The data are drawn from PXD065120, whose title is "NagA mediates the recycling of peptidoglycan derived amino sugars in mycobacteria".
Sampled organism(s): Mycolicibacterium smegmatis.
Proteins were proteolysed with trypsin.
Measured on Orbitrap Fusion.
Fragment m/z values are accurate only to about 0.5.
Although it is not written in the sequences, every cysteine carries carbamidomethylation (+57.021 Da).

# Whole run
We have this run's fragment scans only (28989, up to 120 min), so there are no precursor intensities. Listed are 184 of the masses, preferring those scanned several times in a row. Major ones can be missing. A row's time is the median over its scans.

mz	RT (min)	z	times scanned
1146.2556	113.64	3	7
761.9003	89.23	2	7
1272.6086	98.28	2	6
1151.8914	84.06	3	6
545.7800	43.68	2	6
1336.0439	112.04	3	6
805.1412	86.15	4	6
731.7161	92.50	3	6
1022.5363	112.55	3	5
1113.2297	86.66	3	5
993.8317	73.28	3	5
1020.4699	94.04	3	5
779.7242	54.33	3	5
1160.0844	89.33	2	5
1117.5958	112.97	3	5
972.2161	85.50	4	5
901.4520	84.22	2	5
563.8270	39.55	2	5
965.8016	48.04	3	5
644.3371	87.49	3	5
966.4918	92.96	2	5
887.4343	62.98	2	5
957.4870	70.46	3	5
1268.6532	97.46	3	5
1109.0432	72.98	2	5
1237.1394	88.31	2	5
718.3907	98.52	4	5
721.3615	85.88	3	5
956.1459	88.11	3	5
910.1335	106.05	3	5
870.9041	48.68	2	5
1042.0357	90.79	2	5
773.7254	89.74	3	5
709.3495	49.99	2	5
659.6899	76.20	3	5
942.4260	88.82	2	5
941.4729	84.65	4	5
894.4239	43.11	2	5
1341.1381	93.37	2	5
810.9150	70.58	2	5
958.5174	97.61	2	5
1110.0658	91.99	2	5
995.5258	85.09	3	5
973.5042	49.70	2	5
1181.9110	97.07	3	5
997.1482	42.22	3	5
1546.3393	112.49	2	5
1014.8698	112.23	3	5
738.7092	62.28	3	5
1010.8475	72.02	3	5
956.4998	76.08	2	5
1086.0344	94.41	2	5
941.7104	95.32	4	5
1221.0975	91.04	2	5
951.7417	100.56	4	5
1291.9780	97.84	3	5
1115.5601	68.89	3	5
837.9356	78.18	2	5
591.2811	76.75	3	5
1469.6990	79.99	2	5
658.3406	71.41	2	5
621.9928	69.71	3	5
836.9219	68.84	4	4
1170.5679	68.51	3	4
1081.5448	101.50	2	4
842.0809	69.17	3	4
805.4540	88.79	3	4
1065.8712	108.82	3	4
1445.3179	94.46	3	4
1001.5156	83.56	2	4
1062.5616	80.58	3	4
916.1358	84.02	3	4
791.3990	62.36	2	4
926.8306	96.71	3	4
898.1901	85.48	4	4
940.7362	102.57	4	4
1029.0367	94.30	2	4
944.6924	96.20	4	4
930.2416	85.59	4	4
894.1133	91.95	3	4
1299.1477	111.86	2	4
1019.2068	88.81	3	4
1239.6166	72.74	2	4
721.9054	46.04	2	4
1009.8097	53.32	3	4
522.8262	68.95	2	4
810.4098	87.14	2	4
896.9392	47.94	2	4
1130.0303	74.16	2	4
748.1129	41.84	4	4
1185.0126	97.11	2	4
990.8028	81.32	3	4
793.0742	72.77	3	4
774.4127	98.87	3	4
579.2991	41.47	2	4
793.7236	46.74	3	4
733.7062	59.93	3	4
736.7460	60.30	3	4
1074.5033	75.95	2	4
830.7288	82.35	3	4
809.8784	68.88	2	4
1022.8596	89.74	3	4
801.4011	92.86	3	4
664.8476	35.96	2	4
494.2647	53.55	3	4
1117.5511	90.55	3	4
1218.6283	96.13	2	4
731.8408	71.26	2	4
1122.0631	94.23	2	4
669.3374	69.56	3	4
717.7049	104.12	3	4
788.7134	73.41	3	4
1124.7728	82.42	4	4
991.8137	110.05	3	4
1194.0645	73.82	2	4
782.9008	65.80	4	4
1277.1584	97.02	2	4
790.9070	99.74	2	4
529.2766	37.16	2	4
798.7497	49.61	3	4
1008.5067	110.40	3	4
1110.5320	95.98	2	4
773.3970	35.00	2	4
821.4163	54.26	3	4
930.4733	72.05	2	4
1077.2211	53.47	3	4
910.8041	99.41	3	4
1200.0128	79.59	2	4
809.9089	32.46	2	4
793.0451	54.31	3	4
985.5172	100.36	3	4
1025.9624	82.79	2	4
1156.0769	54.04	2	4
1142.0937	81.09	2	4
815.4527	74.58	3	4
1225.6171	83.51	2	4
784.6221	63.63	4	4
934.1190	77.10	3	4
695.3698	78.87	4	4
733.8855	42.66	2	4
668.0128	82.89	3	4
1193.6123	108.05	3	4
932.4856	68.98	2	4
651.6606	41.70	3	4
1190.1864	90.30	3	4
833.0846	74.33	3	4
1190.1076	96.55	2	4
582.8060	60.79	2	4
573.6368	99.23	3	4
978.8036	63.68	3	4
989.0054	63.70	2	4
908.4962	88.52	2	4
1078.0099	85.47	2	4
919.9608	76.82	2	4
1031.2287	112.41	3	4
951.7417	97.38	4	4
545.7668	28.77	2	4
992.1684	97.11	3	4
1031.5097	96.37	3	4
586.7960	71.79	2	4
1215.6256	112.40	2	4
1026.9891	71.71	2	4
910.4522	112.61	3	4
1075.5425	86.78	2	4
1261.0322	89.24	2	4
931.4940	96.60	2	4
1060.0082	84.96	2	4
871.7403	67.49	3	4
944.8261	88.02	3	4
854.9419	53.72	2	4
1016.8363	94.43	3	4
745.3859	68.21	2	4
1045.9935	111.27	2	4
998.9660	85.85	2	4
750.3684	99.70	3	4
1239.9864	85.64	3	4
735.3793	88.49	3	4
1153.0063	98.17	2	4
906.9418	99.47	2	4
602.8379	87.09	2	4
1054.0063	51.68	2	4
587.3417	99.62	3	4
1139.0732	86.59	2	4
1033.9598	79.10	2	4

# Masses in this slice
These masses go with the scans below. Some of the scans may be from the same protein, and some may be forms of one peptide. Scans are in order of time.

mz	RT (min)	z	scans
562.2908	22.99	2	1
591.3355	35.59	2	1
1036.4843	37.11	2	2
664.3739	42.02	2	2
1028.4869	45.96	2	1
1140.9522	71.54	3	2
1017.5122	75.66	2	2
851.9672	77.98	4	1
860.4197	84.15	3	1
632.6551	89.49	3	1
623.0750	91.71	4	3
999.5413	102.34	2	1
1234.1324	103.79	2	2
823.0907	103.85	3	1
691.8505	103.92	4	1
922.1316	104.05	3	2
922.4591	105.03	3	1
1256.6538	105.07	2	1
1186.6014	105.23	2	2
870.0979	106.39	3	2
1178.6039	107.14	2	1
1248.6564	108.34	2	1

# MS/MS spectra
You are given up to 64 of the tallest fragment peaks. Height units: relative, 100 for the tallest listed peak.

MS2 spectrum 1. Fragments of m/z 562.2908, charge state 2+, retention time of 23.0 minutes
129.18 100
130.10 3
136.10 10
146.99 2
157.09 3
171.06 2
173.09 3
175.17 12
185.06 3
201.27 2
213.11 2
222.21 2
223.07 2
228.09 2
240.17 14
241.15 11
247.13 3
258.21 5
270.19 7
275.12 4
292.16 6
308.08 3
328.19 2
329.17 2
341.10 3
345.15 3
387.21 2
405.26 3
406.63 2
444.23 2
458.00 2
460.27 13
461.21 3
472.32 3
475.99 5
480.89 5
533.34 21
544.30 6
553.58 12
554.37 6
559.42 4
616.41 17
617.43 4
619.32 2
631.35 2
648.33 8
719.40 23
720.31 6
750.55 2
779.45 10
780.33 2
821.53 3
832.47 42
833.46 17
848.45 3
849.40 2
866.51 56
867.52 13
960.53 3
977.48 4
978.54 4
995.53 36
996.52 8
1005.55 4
Peptide: YKLADGTAER
Match confidence: fairly high, 95%
From: Serine hydroxymethyltransferase (glyA, A0R2V7)
Marked peaks: y(1) at 175.17, y(5) at 533.34, y(7) at 719.40, y(8) at 832.47, y(9) at 960.53, y(9)++ at 480.89, b(2) at 292.16, b(3) at 405.26, y(1)-H2O at 157.09, b(2)-NH3 at 275.12, b(3)-H2O at 387.21, y(6) or b(6) at 648.33, parent-H2O++ at 553.58, y(7) isotope at 720.31, y(8) isotope at 833.46

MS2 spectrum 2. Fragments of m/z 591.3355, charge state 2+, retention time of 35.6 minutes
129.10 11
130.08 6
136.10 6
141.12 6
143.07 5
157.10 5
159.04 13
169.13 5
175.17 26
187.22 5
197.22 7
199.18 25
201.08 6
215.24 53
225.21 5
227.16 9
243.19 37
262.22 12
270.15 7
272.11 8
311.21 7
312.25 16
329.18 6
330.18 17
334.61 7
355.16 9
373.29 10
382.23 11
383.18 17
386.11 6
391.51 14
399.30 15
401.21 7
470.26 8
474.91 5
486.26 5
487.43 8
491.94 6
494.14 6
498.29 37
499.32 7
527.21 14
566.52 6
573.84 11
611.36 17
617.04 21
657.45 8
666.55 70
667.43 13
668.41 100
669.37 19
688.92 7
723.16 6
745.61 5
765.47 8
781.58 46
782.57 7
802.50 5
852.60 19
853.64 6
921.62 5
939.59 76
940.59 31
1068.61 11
Peptide: LESALGIVHSR
Match confidence: high, 99%
From: Ferredoxin-dependent glutamate synthase 1 (MSMEG_6459, A0R684)
Marked peaks: y(1) at 175.17, y(2) at 262.22, y(3) at 399.30, y(4) at 498.29, y(5) at 611.36, y(6) at 668.41, y(7) at 781.58, y(7)++ at 391.51, y(8) at 852.60, y(9) at 939.59, y(9)++ at 470.26, y(10) at 1068.61, b(2) at 243.19, b(3) at 330.18, b(4) at 401.21, y(1)-H2O at 157.10, y(9)-H2O at 921.62, b(2)-H2O at 225.21, b(3)-H2O at 312.25, b(4)-H2O at 383.18, b(8)-H2O at 765.47, a(2) at 215.24, a(4) at 373.29, y(3)-NH3 or y(7)-H2O++ at 382.23, y(4) isotope at 499.32, y(6) isotope at 669.37, y(7) isotope at 782.57, y(8) isotope at 853.64, y(9) isotope at 940.59

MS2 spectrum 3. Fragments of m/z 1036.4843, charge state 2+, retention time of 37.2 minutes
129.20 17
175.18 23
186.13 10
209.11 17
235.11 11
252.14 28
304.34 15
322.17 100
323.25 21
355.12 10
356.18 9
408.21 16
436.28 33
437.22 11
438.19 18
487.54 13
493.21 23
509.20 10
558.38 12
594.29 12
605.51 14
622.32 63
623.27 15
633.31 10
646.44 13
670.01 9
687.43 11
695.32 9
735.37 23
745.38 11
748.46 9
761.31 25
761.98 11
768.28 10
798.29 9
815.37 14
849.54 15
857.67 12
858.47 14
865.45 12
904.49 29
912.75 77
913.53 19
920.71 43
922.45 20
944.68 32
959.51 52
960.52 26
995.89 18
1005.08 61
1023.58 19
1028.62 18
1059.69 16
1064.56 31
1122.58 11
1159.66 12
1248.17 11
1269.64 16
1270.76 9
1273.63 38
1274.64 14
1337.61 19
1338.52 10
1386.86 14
Peptide: IAHNGEINTVTGNENWM(ox)R
Match confidence: fairly high, 95%
From: Ferredoxin-dependent glutamate synthase 1 (MSMEG_6459, A0R684)
Marked peaks: y(1) at 175.18, y(6) at 865.45, y(7) at 922.45, y(8) at 1023.58, y(9) at 1122.58, y(11) at 1337.61, y(16)++ at 944.68, b(4) at 436.28, b(5) at 493.21, b(7) at 735.37, b(8) at 849.54, a(4) at 408.21, a(6) at 594.29, y(2) or b(3) at 322.17, y(4) or b(6) at 622.32, b(4) isotope at 437.22, y(11) isotope at 1338.52

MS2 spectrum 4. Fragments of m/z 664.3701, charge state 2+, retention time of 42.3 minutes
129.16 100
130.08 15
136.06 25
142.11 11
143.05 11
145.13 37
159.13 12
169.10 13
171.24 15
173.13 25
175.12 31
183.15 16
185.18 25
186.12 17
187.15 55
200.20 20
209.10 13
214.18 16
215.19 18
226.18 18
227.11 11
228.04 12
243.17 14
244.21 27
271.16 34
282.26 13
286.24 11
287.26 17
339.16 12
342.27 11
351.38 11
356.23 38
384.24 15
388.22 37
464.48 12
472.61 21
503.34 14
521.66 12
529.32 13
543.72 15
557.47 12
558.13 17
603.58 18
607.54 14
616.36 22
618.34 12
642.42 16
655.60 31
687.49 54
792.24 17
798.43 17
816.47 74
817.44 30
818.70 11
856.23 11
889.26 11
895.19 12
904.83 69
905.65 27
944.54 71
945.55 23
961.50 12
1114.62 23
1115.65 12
Peptide: GGVGLKEALDNVR
Match confidence: high, 99%
From: Ferredoxin-dependent glutamate synthase 1 (MSMEG_6459, A0R684)
Marked peaks: y(1) at 175.12, y(3) at 388.22, y(4) at 503.34, y(5) at 616.36, y(6) at 687.49, y(7) at 816.47, y(8) at 944.54, y(9)++ at 529.32, y(10) at 1114.62, y(11)++ at 607.54, b(3) at 214.18, b(4) at 271.16, b(5) at 384.24, y(7)-H2O at 798.43, a(4) at 243.17, a(5) at 356.23, parent-H2O++ at 655.60, y(7) isotope at 817.44, y(8) isotope at 945.55, y(10) isotope at 1115.65

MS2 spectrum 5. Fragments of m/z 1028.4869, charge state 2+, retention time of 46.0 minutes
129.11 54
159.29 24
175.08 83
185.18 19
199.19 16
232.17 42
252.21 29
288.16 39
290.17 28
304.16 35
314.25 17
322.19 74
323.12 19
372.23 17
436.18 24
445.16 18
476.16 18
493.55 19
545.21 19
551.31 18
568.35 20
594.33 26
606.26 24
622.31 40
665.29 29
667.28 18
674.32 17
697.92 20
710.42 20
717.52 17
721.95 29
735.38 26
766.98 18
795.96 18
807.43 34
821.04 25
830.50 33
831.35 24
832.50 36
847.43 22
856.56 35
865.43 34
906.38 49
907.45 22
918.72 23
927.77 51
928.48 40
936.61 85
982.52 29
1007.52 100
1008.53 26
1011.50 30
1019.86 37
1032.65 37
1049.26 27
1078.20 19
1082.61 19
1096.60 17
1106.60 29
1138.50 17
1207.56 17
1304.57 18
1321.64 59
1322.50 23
Compared with scan 3, this peptide measures about 15.99 Da lighter. Shared peaks include scan 3's b(4) and y(1). Shifted by that mass, divided by the ion's charge: scan 3's y(7) to 906.38, y(8) to 1007.52, y(9) to 1106.60, y(11) to 1321.64, y(16)++ to 936.61.
Peptide: IAHNGEINTVTGNENWMR
Match confidence: high, 99%
From: Ferredoxin-dependent glutamate synthase 1 (MSMEG_6459, A0R684)
Marked peaks: y(1) at 175.08, y(4) at 606.26, y(7) at 906.38, y(8) at 1007.52, y(9) at 1106.60, y(10) at 1207.56, y(11) at 1321.64, y(16)++ at 936.61, b(2) at 185.18, b(3) at 322.19, b(4) at 436.18, b(6) at 622.31, y(2)-H2O at 288.16, b(3)-H2O at 304.16, b(5)-NH3 at 476.16, b(8)-NH3 at 832.50, a(6) at 594.33, b(7) or y(5) at 735.38, y(11)-NH3 or b(13)-NH3 at 1304.57, parent-H2O++ at 1019.86, y(7) isotope at 907.45, y(8) isotope at 1008.53, y(11) isotope at 1322.50

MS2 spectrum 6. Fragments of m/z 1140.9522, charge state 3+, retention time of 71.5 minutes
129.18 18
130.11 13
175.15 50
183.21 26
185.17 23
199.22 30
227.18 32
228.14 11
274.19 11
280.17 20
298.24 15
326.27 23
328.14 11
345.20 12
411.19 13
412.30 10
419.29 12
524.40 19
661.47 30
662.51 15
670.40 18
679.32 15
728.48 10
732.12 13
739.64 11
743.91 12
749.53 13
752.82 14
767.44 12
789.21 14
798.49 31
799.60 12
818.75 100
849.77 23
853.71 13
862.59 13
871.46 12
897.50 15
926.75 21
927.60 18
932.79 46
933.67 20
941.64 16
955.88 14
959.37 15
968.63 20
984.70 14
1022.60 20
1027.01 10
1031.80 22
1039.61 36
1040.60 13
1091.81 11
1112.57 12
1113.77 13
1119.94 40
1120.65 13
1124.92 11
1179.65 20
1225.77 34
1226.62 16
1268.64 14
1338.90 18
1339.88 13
Peptide: IIVLSDRESNETM(ox)APIPSLLSVAAVHHHLVR
Match confidence: high, 99%
From: Ferredoxin-dependent glutamate synthase 1 (MSMEG_6459, A0R684)
Marked peaks: y(1) at 175.15, y(2) at 274.19, y(4) at 524.40, y(5) at 661.47, y(6) at 798.49, y(7) at 897.50, y(8) at 968.63, y(9) at 1039.61, y(11) at 1225.77, y(12) at 1338.90, y(15)++ at 818.75, y(18)++ at 959.37, b(2) at 227.18, b(3) at 326.27, b(12)++ at 679.32, y(9)-NH3 at 1022.60, a(2) at 199.22, a(3) at 298.24, y(5) isotope at 662.51, y(6) isotope at 799.60, y(9) isotope at 1040.60, y(11) isotope at 1226.62, y(12) isotope at 1339.88

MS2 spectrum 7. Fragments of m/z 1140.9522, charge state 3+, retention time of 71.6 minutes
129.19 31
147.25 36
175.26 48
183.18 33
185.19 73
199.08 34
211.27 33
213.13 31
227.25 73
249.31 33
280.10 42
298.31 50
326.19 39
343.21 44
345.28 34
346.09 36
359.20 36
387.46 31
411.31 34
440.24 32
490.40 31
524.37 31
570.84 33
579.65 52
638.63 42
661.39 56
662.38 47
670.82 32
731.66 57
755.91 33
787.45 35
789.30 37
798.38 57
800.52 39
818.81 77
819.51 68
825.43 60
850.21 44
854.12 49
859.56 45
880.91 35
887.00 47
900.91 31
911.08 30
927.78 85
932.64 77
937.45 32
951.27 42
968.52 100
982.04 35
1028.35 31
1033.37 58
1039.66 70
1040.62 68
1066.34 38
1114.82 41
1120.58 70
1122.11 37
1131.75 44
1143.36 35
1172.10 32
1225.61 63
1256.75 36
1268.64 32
Same precursor as scan 6 and at about the same time. Recurring here: that scan's y(1), y(4), y(5), y(6), y(8), y(9), y(11) and y(15)++.
Peptide: IIVLSDRESNETM(ox)APIPSLLSVAAVHHHLVR
Match confidence: fairly high, 90%
From: Ferredoxin-dependent glutamate synthase 1 (MSMEG_6459, A0R684)
Marked peaks: y(1) at 175.26, y(3) at 387.46, y(4) at 524.37, y(5) at 661.39, y(6) at 798.38, y(8) at 968.52, y(9) at 1039.66, y(11) at 1225.61, y(15)++ at 818.81, y(25)+++ at 927.78, b(2) at 227.25, b(3) at 326.19, b(11) at 1256.75, a(2) at 199.08, a(3) at 298.31

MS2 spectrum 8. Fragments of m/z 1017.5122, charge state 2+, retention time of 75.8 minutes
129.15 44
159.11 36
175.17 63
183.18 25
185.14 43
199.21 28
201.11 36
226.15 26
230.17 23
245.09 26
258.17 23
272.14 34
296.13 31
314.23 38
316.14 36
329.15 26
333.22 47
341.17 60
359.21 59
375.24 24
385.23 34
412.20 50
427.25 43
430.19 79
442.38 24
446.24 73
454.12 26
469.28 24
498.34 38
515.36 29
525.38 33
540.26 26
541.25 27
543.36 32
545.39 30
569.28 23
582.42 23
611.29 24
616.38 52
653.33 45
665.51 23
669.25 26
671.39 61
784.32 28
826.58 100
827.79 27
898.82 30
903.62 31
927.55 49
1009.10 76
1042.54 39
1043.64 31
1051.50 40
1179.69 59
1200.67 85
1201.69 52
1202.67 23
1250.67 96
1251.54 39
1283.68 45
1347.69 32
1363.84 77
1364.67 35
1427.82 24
Peptide: TGAEALGSM(ox)GTDTPIAVLSAR
Match confidence: high, 99%
From: Ferredoxin-dependent glutamate synthase 1 (MSMEG_6459, A0R684)
Marked peaks: y(1) at 175.17, y(3) at 333.22, y(4) at 446.24, y(5) at 545.39, y(6) at 616.38, y(8) at 826.58, y(9) at 927.55, y(10) at 1042.54, y(12) at 1200.67, y(13) at 1347.69, b(2) at 159.11, b(3) at 230.17, b(4) at 359.21, b(5) at 430.19, b(6) at 543.36, y(13)-H2O++ at 665.51, b(4)-H2O at 341.17, b(5)-H2O at 412.20, b(7)-H2O at 582.42, b(8)-H2O at 669.25, a(6) at 515.36, y(10) isotope at 1043.64, y(12) isotope at 1201.69

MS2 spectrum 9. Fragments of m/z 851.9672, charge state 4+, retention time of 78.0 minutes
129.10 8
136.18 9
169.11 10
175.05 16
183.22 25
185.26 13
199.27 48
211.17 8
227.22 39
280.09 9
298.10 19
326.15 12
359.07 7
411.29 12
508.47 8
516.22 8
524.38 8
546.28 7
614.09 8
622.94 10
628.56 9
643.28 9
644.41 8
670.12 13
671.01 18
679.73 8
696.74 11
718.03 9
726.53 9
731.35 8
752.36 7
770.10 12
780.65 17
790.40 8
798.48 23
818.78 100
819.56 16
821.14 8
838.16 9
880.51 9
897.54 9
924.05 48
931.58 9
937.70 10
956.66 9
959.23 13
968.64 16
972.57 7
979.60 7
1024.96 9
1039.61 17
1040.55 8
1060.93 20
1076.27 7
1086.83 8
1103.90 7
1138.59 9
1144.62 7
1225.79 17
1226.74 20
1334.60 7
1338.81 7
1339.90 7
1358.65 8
Compared with scan 6, this peptide measures about 16.00 Da lighter. The peaks in common include scan 6's y(6), y(7), y(8), y(9), y(11), y(12), y(15)++ and y(18)++.
Peptide: IIVLSDRESNETMAPIPSLLSVAAVHHHLVR
Match confidence: high, 99%
From: Ferredoxin-dependent glutamate synthase 1 (MSMEG_6459, A0R684)
Marked peaks: y(1) at 175.05, y(4) at 524.38, y(6) at 798.48, y(7) at 897.54, y(8) at 968.64, y(9) at 1039.61, y(10) at 1138.59, y(11) at 1225.79, y(12) at 1338.81, y(12)++ at 670.12, y(13)++ at 726.53, y(14)++ at 770.10, y(15)++ at 818.78, y(15)+++ at 546.28, y(18)++ at 959.23, b(2) at 227.22, b(3) at 326.15, b(12)++ at 679.73, y(7)-NH3 at 880.51, b(5)-H2O at 508.47, a(2) at 199.27, a(4) at 411.29, y(19)++ or b(19)-H2O++ at 1024.96, y(9) isotope at 1040.55, y(12) isotope at 1339.90

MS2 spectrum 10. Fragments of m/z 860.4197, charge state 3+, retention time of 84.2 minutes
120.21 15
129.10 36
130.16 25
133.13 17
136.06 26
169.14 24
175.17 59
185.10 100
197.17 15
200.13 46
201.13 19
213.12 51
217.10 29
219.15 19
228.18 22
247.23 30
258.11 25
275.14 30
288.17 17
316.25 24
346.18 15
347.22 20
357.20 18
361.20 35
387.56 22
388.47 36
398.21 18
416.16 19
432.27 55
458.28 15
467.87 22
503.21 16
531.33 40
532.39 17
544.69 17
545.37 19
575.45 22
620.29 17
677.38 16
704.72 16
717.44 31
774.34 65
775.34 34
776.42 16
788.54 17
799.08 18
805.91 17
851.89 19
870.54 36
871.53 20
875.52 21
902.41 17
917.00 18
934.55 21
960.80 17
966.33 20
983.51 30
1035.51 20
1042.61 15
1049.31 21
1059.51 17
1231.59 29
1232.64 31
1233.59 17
Peptide: TDVFGSDGLDKIVPVCTPGASDTAR isolated at M+1
Match confidence: high, 99%
From: Ferredoxin-dependent glutamate synthase 1 (MSMEG_6459, A0R684)
Marked peaks: y(1) at 175.17, y(3) at 347.22, y(5)++ at 275.14, y(6) at 620.29, y(7) at 677.38, y(8) at 774.34, y(9) at 875.52, y(10) at 1035.51, y(12) at 1231.59, b(2) at 217.10, b(3) at 316.25, b(21)++ at 1059.51, y(2)-H2O at 228.18, a(3) at 288.17, imm. F at 120.21, y(8) isotope at 775.34

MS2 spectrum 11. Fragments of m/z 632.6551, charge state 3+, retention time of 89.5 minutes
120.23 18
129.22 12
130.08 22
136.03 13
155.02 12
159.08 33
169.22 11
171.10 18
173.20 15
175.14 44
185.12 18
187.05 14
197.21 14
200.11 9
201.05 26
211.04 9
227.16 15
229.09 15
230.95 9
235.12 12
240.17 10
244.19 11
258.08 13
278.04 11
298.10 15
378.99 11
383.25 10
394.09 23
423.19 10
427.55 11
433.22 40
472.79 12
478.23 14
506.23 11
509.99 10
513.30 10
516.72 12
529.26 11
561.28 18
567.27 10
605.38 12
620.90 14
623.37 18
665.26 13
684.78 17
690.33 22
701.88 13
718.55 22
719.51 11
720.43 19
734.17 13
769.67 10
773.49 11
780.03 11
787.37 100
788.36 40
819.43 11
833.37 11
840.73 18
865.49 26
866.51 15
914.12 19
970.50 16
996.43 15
Peptide: SLPHAVLM(ox)MIPEAWER
Match confidence: fairly high, 95%
From: Ferredoxin-dependent glutamate synthase 1 (MSMEG_6459, A0R684)
Marked peaks: y(1) at 175.14, y(4) at 561.28, y(5) at 690.33, y(6) at 787.37, y(8)++ at 516.72, b(2) at 201.05, b(3) at 298.10, b(5) at 506.23, b(6) at 605.38, b(8) at 865.49, b(8)++ at 433.22, b(9) at 996.43, a(2) at 173.20, imm. W at 159.08, y(6) isotope at 788.36, b(8) isotope at 866.51

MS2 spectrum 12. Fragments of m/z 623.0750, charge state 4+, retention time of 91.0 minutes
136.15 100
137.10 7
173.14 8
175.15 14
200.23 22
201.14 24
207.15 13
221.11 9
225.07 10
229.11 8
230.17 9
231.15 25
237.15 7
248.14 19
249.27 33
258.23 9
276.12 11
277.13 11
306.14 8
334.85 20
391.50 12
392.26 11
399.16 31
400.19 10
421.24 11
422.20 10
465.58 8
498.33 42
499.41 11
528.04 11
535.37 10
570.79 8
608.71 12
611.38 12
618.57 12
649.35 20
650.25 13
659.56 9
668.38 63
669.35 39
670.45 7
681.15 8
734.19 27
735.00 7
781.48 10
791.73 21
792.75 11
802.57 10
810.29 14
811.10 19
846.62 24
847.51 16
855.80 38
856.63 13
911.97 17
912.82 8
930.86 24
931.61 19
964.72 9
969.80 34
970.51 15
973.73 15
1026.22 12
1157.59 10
Against scan 2, this peptide measures about 1307.61 Da heavier. Recurring here: scan 2's y(1), y(3), y(4), y(5), y(6), y(7) and y(7)++.
Peptide: QFYLDLQDERLESALGIVHSR
Match confidence: high, 99%
From: Ferredoxin-dependent glutamate synthase 1 (MSMEG_6459, A0R684)
Marked peaks: y(1) at 175.15, y(3) at 399.16, y(3)++ at 200.23, y(4) at 498.33, y(5) at 611.38, y(6) at 668.38, y(7) at 781.48, y(7)++ at 391.50, y(13)++ at 734.19, y(14)++ at 791.73, y(15)++ at 855.80, y(15)+++ at 570.79, y(17)++ at 969.80, y(18)++ at 1026.22, b(2) at 276.12, b(2)-H2O at 258.23, b(3)-H2O at 421.24, b(5)-H2O at 649.35, a(2) at 248.14, imm. Y at 136.15, y(3) isotope at 400.19, y(4) isotope at 499.41

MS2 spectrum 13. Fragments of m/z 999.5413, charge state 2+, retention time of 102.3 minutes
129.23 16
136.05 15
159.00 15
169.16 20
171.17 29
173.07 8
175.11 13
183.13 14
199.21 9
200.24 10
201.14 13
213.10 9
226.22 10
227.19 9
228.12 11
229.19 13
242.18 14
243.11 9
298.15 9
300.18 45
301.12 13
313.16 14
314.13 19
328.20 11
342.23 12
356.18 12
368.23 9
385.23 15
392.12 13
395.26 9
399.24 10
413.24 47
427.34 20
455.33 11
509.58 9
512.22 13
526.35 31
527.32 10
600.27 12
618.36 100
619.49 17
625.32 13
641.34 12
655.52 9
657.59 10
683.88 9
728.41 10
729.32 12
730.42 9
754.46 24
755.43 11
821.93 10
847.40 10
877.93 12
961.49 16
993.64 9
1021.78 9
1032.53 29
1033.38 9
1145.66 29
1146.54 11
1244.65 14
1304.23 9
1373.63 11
Peptide: VAELIVEVLANTQPEGTSK
Match confidence: high, 99%
From: Serine hydroxymethyltransferase (glyA, A0R2V7)
Marked peaks: y(4) at 392.12, y(6) at 618.36, y(8) at 847.40, y(9) at 961.49, y(10) at 1032.53, y(11) at 1145.66, y(12) at 1244.65, y(13) at 1373.63, b(2) at 171.17, b(3) at 300.18, b(4) at 413.24, b(5) at 526.35, b(6) at 625.32, b(7) at 754.46, y(1)-H2O at 129.23, y(7)-H2O at 728.41, b(4)-H2O at 395.26, a(4) at 385.23, b(5) isotope at 527.32, y(6) isotope at 619.49, b(7) isotope at 755.43, y(10) isotope at 1033.38, y(11) isotope at 1146.54

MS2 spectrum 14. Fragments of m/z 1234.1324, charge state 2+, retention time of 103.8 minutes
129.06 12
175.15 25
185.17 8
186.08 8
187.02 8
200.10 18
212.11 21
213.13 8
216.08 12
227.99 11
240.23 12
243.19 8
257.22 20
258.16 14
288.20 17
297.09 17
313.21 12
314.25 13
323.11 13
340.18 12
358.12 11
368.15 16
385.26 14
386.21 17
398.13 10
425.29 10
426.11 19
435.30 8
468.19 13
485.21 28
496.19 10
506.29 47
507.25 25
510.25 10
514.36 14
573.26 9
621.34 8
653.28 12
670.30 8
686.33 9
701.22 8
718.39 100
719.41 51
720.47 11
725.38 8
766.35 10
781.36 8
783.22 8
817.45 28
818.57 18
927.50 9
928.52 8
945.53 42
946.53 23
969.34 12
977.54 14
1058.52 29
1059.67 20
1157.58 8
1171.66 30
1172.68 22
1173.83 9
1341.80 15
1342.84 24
Peptide: GAQGAEPNTGDGAGILIQVPDAFLR
Match confidence: high, 99%
From: Ferredoxin-dependent glutamate synthase 1 (MSMEG_6459, A0R684)
Marked peaks: y(1) at 175.15, y(2) at 288.20, y(3) at 435.30, y(4) at 506.29, y(5) at 621.34, y(6) at 718.39, y(7) at 817.45, y(8) at 945.53, y(9) at 1058.52, y(10) at 1171.66, y(12) at 1341.80, y(19)++ at 977.54, b(2) at 129.06, b(3) at 257.22, b(4) at 314.25, b(5) at 385.26, b(6) at 514.36, b(8) at 725.38, y(8)-H2O at 927.50, b(4)-NH3 at 297.09, b(5)-NH3 at 368.15, b(6)-H2O at 496.19, y(6) isotope at 719.41, y(7) isotope at 818.57, y(8) isotope at 946.53, y(9) isotope at 1059.67, y(10) isotope at 1172.68

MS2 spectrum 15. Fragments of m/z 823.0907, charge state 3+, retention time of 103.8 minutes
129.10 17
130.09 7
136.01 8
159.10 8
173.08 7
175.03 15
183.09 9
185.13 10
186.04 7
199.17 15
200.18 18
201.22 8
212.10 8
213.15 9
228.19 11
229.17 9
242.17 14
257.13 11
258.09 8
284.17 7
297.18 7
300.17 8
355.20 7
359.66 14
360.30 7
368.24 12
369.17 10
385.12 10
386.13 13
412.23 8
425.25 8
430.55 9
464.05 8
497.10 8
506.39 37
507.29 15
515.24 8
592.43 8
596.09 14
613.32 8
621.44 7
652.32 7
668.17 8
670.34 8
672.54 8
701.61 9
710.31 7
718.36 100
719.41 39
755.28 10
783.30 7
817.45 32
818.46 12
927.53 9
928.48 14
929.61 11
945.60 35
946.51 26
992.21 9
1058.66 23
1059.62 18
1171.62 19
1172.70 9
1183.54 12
Same neutral mass as scan 14, at another charge and at about the same time. Shared peaks include scan 14's y(1), y(4), y(5), y(6), y(7), y(8), y(9) and y(10).
Peptide: GAQGAEPNTGDGAGILIQVPDAFLR
Match confidence: high, 99%
From: Ferredoxin-dependent glutamate synthase 1 (MSMEG_6459, A0R684)
Marked peaks: y(1) at 175.03, y(4) at 506.39, y(5) at 621.44, y(6) at 718.36, y(7) at 817.45, y(8) at 945.60, y(9) at 1058.66, y(10) at 1171.62, b(2) at 129.10, b(3) at 257.13, b(5) at 385.12, b(14) at 1183.54, b(14)++ at 592.43, y(8)-H2O at 927.53, y(8)-NH3 at 928.48, b(4)-NH3 at 297.18, b(5)-NH3 at 368.24, y(4) isotope at 507.29, y(6) isotope at 719.41, y(7) isotope at 818.46, y(8) isotope at 946.51, y(9) isotope at 1059.62, y(10) isotope at 1172.70

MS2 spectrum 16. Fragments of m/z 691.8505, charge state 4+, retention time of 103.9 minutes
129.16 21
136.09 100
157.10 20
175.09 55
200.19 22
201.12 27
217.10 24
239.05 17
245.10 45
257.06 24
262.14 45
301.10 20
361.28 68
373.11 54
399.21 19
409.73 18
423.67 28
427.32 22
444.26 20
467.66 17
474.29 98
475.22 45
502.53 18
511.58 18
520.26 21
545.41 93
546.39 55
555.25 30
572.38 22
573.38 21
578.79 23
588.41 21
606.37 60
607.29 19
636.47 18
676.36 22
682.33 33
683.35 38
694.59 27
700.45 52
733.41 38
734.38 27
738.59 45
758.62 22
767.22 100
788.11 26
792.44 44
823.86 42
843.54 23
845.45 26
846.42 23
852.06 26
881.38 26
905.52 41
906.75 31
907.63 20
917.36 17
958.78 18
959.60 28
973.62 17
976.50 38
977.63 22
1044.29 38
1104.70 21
Peptide: QPAFQQYAQQVADNAQALADGFVKR
Match confidence: high, 99%
From: Serine hydroxymethyltransferase (glyA, A0R2V7)
Marked peaks: y(1) at 175.09, y(5) at 606.37, y(6)++ at 361.28, y(7) at 792.44, y(8) at 905.52, y(9) at 976.50, y(10) at 1104.70, y(15)++ at 788.11, y(16)++ at 852.06, b(4) at 444.26, b(5) at 572.38, b(6) at 700.45, y(1)-H2O at 157.10, b(5)-NH3 at 555.25, b(6)-H2O at 682.33, b(7)-H2O at 845.45, b(8)-NH3 at 917.36, y(11)++ or y(5)-H2O at 588.41, y(14)++ or b(13)++ at 738.59, imm. Y at 136.09, y(5) isotope at 607.29, y(9) isotope at 977.63

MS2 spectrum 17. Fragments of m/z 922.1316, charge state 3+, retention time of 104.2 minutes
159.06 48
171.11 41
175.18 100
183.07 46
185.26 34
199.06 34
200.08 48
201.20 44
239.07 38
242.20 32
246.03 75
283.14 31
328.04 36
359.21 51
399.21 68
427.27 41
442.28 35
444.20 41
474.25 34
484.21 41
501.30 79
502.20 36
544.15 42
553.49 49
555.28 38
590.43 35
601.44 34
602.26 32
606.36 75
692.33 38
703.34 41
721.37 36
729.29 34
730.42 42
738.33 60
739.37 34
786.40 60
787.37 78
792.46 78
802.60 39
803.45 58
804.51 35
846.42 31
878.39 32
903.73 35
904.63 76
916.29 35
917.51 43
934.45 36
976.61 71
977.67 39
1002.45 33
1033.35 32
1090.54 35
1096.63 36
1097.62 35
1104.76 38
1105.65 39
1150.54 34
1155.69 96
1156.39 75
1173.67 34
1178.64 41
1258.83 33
Same neutral mass as scan 16, at another charge and at about the same time. Shared peaks include scan 16's b(4), y(1), y(5), y(7), y(9) and y(10).
Peptide: QPAFQQYAQQVADNAQALADGFVKR
Match confidence: high, 99%
From: Serine hydroxymethyltransferase (glyA, A0R2V7)
Marked peaks: y(1) at 175.18, y(5) at 606.36, y(6) at 721.37, y(7) at 792.46, y(9) at 976.61, y(10) at 1104.76, y(19)++ at 1033.35, b(4) at 444.20, b(8) at 934.45, b(13)++ or y(14)++ at 738.33, y(9) isotope at 977.67

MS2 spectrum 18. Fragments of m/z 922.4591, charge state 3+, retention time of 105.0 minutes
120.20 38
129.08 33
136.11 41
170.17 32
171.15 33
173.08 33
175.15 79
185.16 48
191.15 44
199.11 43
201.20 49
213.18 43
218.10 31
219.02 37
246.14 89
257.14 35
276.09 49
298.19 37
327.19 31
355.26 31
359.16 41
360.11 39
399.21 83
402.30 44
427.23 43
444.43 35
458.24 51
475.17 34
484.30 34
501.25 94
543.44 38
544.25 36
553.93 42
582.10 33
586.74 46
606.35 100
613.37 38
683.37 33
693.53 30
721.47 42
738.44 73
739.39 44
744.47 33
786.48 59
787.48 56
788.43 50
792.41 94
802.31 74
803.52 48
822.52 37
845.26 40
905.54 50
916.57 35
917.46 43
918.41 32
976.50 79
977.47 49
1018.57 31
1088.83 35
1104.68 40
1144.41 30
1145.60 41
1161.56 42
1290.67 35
Peptide: QPAFQQYAQQVADN(deam)AQALADGFVKR
Match confidence: low, 45%
Other contenders: QPAFQQYAQQVADNAQ(deam)ALADGFVKR [very low, 10%]; QPAFQQYAQQ(deam)VADNAQALADGFVKR [very low, 10%]; QPAFQQYAQ(deam)QVADNAQALADGFVKR [very low, 10%]
The doubt is over which residue is modified.
From: Serine hydroxymethyltransferase (glyA, A0R2V7), if the peptide is right
Marked peaks (top candidate): y(1) at 175.15, y(3) at 402.30, y(5) at 606.35, y(6) at 721.47, y(7) at 792.41, y(8) at 905.54, y(9) at 976.50, y(10) at 1104.68, y(12) at 1290.67, y(21)++ at 1161.56, b(13)++ at 738.44, imm. F at 120.20, imm. Y at 136.11, y(9) isotope at 977.47

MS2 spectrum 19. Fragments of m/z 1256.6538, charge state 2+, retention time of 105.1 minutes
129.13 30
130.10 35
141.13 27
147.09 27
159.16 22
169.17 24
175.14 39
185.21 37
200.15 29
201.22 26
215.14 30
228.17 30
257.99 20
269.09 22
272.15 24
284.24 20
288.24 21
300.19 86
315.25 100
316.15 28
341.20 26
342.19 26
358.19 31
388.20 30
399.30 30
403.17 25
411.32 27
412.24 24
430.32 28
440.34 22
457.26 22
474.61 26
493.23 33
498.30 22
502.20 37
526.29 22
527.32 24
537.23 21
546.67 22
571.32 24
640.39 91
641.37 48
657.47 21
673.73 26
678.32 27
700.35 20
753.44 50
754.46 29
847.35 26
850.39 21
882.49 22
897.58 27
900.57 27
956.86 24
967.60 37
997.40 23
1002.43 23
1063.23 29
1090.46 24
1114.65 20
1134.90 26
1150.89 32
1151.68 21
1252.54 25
Peptide: IWVTDDGLVVM(ox)ASEAGVLPLDPAK
Match confidence: fairly high, 90%
From: Ferredoxin-dependent glutamate synthase 1 (MSMEG_6459, A0R684)
Marked peaks: y(1) at 147.09, y(3) at 315.25, y(4) at 430.32, y(6) at 640.39, y(7) at 753.44, b(2) at 300.19, b(3) at 399.30, b(8) at 900.57, y(1)-H2O at 129.13, y(1)-NH3 at 130.10, y(2)-H2O at 200.15, y(5)-NH3 at 526.29, b(8)-H2O at 882.49, a(2) at 272.15, imm. W at 159.16, y(6) isotope at 641.37, y(7) isotope at 754.46

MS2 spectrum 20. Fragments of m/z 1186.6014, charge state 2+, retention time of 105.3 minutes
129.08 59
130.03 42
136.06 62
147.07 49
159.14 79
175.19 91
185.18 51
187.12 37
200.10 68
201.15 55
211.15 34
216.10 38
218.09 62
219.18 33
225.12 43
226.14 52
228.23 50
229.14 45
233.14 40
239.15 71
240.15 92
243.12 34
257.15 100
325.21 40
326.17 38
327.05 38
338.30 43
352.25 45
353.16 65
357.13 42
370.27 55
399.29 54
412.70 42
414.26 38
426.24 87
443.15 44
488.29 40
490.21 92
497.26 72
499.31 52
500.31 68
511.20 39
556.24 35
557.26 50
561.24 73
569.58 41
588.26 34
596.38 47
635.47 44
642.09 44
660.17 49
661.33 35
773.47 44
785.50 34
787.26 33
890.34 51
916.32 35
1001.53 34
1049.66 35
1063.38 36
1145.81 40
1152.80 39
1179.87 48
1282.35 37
Peptide: QQIFGYTYEELNLLVAPM(ox)AR
Match confidence: fairly high, 90%
From: Ferredoxin-dependent glutamate synthase 1 (MSMEG_6459, A0R684)
Marked peaks: y(1) at 175.19, y(4) at 490.21, y(5) at 561.24, y(6) at 660.17, y(7) at 773.47, b(2) at 257.15, b(3) at 370.27, b(8) at 1001.53, y(2)-H2O at 228.23, b(2)-H2O at 239.15, b(3)-H2O at 352.25, b(4)-H2O at 499.31, b(5)-H2O at 556.24, b(5)-NH3 or y(10)++ at 557.26, imm. Y at 136.06

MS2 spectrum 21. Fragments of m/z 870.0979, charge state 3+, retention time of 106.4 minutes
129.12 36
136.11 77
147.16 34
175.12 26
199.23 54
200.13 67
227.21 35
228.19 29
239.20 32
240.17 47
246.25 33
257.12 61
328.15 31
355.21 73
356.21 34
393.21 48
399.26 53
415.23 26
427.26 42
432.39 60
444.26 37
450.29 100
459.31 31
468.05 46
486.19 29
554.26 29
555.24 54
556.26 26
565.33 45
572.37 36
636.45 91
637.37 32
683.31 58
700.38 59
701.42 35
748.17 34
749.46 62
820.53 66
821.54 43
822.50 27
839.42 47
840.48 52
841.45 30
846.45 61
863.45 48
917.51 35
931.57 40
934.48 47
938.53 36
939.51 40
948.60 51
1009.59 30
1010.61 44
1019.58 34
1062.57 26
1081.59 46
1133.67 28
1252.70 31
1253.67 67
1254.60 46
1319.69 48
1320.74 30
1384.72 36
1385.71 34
Against scan 16, this peptide measures about 156.10 Da lighter. The peaks in common include that scan's b(4), b(5) and b(6). Shifted by that mass: scan 16's y(5) to 450.29 (y(4) here), y(7) to 636.45 (y(6) here), y(8) to 749.46 (y(7) here), y(9) to 820.53 (y(8) here), y(10) to 948.60 (y(9) here).
Peptide: QPAFQQYAQQVADNAQALADGFVK
Match confidence: high, 98%
From: Serine hydroxymethyltransferase (glyA, A0R2V7)
Marked peaks: y(1) at 147.16, y(2) at 246.25, y(3) at 393.21, y(4) at 450.29, y(5) at 565.33, y(6) at 636.45, y(7) at 749.46, y(8) at 820.53, y(9) at 948.60, y(10) at 1019.58, y(11) at 1133.67, y(13) at 1319.69, b(4) at 444.26, b(5) at 572.37, b(6) at 700.38, b(7) at 863.45, b(8) at 934.48, b(9) at 1062.57, y(1)-H2O at 129.12, b(5)-H2O at 554.26, imm. Y at 136.11, y(6) isotope at 637.37, b(6) isotope at 701.42, y(8) isotope at 821.54, y(13) isotope at 1320.74

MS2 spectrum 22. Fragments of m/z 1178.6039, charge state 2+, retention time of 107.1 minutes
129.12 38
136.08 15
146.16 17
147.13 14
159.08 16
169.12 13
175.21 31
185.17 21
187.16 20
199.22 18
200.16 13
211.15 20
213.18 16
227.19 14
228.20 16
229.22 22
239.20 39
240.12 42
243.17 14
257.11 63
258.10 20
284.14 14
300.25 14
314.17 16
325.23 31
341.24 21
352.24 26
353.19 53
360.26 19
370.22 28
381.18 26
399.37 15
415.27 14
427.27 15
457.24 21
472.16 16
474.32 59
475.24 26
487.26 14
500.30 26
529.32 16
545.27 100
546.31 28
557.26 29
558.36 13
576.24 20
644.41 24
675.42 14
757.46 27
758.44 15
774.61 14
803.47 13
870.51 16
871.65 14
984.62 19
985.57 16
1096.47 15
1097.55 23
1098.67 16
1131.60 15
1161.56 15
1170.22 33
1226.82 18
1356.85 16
Compared with scan 20, this peptide measures about 15.99 Da lighter. Recurring here: scan 20's b(2), b(3) and y(1). Shifted by that mass: scan 20's y(4) to 474.32, y(5) to 545.27, y(6) to 644.41, y(7) to 757.46.
Peptide: QQIFGYTYEELNLLVAPMAR
Match confidence: high, 99%
From: Ferredoxin-dependent glutamate synthase 1 (MSMEG_6459, A0R684)
Marked peaks: y(1) at 175.21, y(4) at 474.32, y(5) at 545.27, y(6) at 644.41, y(7) at 757.46, y(8) at 870.51, y(9) at 984.62, y(10) at 1097.55, y(11) at 1226.82, b(2) at 257.11, b(3) at 370.22, y(2)-H2O at 228.20, y(4)-NH3 at 457.24, b(2)-H2O at 239.20, b(2)-NH3 at 240.12, b(3)-H2O at 352.24, b(3)-NH3 at 353.19, b(4)-NH3 at 500.30, b(5)-NH3 at 557.26, a(2) or y(2)-NH3 at 229.22, imm. Y at 136.08, y(4) isotope at 475.24, b(5)-NH3 isotope at 558.36, y(7) isotope at 758.44, y(10) isotope at 1098.67

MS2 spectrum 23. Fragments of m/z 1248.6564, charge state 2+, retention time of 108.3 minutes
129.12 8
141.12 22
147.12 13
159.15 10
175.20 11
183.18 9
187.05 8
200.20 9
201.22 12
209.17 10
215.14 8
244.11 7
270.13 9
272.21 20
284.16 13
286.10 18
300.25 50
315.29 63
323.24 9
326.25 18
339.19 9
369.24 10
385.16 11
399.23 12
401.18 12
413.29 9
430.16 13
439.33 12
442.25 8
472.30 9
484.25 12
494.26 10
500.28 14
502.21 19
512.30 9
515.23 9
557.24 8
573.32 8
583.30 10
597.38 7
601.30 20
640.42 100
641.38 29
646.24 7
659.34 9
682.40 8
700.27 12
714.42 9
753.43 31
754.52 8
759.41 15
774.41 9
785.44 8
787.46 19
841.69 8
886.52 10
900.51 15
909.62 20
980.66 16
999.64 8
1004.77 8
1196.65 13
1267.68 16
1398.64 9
Compared with scan 19, this peptide measures about 15.99 Da lighter. Recurring here: that scan's b(2), b(3), b(8), y(1), y(3), y(4), y(6) and y(7).
Peptide: IWVTDDGLVVMASEAGVLPLDPAK
Match confidence: high, 99%
From: Ferredoxin-dependent glutamate synthase 1 (MSMEG_6459, A0R684)
Marked peaks: y(1) at 147.12, y(3) at 315.29, y(4) at 430.16, y(6) at 640.42, y(7) at 753.43, y(9) at 909.62, y(10) at 980.66, y(12) at 1196.65, y(13) at 1267.68, y(14) at 1398.64, b(2) at 300.25, b(3) at 399.23, b(4) at 500.28, b(7) at 787.46, b(8) at 900.51, b(9) at 999.64, y(1)-H2O at 129.12, y(2)-H2O at 200.20, y(2)-NH3 at 201.22, y(4)-NH3 at 413.29, b(5)-H2O at 597.38, a(2) at 272.21, a(4) at 472.30, a(7) at 759.41, imm. W at 159.15, y(6) isotope at 641.38, y(7) isotope at 754.52

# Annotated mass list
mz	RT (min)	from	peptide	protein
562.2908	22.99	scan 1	YKLADGTAER	glyA
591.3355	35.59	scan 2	LESALGIVHSR	Ferredoxin-dependent glutamate synthase 1 (A0R684)
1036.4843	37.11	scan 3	IAHNGEINTVTGNENWM(ox)R	Ferredoxin-dependent glutamate synthase 1 (A0R684)
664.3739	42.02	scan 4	GGVGLKEALDNVR	Ferredoxin-dependent glutamate synthase 1 (A0R684)
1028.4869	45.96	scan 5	IAHNGEINTVTGNENWMR	Ferredoxin-dependent glutamate synthase 1 (A0R684)
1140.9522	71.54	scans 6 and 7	IIVLSDRESNETM(ox)APIPSLLSVAAVHHHLVR	Ferredoxin-dependent glutamate synthase 1 (A0R684)
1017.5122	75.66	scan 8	TGAEALGSM(ox)GTDTPIAVLSAR	Ferredoxin-dependent glutamate synthase 1 (A0R684)
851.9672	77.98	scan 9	IIVLSDRESNETMAPIPSLLSVAAVHHHLVR	Ferredoxin-dependent glutamate synthase 1 (A0R684)
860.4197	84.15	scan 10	TDVFGSDGLDKIVPVCTPGASDTAR isolated at M+1	Ferredoxin-dependent glutamate synthase 1 (A0R684)
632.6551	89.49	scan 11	SLPHAVLM(ox)MIPEAWER	Ferredoxin-dependent glutamate synthase 1 (A0R684)
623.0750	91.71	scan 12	QFYLDLQDERLESALGIVHSR	Ferredoxin-dependent glutamate synthase 1 (A0R684)
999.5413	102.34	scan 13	VAELIVEVLANTQPEGTSK	glyA
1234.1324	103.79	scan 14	GAQGAEPNTGDGAGILIQVPDAFLR	Ferredoxin-dependent glutamate synthase 1 (A0R684)
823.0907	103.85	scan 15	GAQGAEPNTGDGAGILIQVPDAFLR	Ferredoxin-dependent glutamate synthase 1 (A0R684)
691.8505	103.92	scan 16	QPAFQQYAQQVADNAQALADGFVKR	glyA
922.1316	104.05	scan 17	QPAFQQYAQQVADNAQALADGFVKR	glyA
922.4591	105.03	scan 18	QPAFQQYAQQVADN(deam)AQALADGFVKR (only a guess)	glyA, if the peptide is right
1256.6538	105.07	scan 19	IWVTDDGLVVM(ox)ASEAGVLPLDPAK	Ferredoxin-dependent glutamate synthase 1 (A0R684)
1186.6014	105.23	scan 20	QQIFGYTYEELNLLVAPM(ox)AR	Ferredoxin-dependent glutamate synthase 1 (A0R684)
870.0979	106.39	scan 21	QPAFQQYAQQVADNAQALADGFVK	glyA
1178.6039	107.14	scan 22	QQIFGYTYEELNLLVAPMAR	Ferredoxin-dependent glutamate synthase 1 (A0R684)
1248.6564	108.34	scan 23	IWVTDDGLVVMASEAGVLPLDPAK	Ferredoxin-dependent glutamate synthase 1 (A0R684)

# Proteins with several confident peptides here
- Scans 1, 13, 16, 17 and 21: 4 peptides of Serine hydroxymethyltransferase (glyA, A0R2V7). These scans cover residues 339-363, 440-458 and 461-470 of its 490 residues. Scan 18 may belong here too.
- Scans 2, 3, 4, 5, 6, 7, 8, 9, 10, 11, 12, 14, 15, 19, 20, 22 and 23: 11 peptides of Ferredoxin-dependent glutamate synthase 1 (MSMEG_6459, A0R684). These scans cover residues 62-86, 221-241, 259-276, 284-308, 322-337, 387-410, 479-519, 616-628 and 641-671 of its 1542 residues.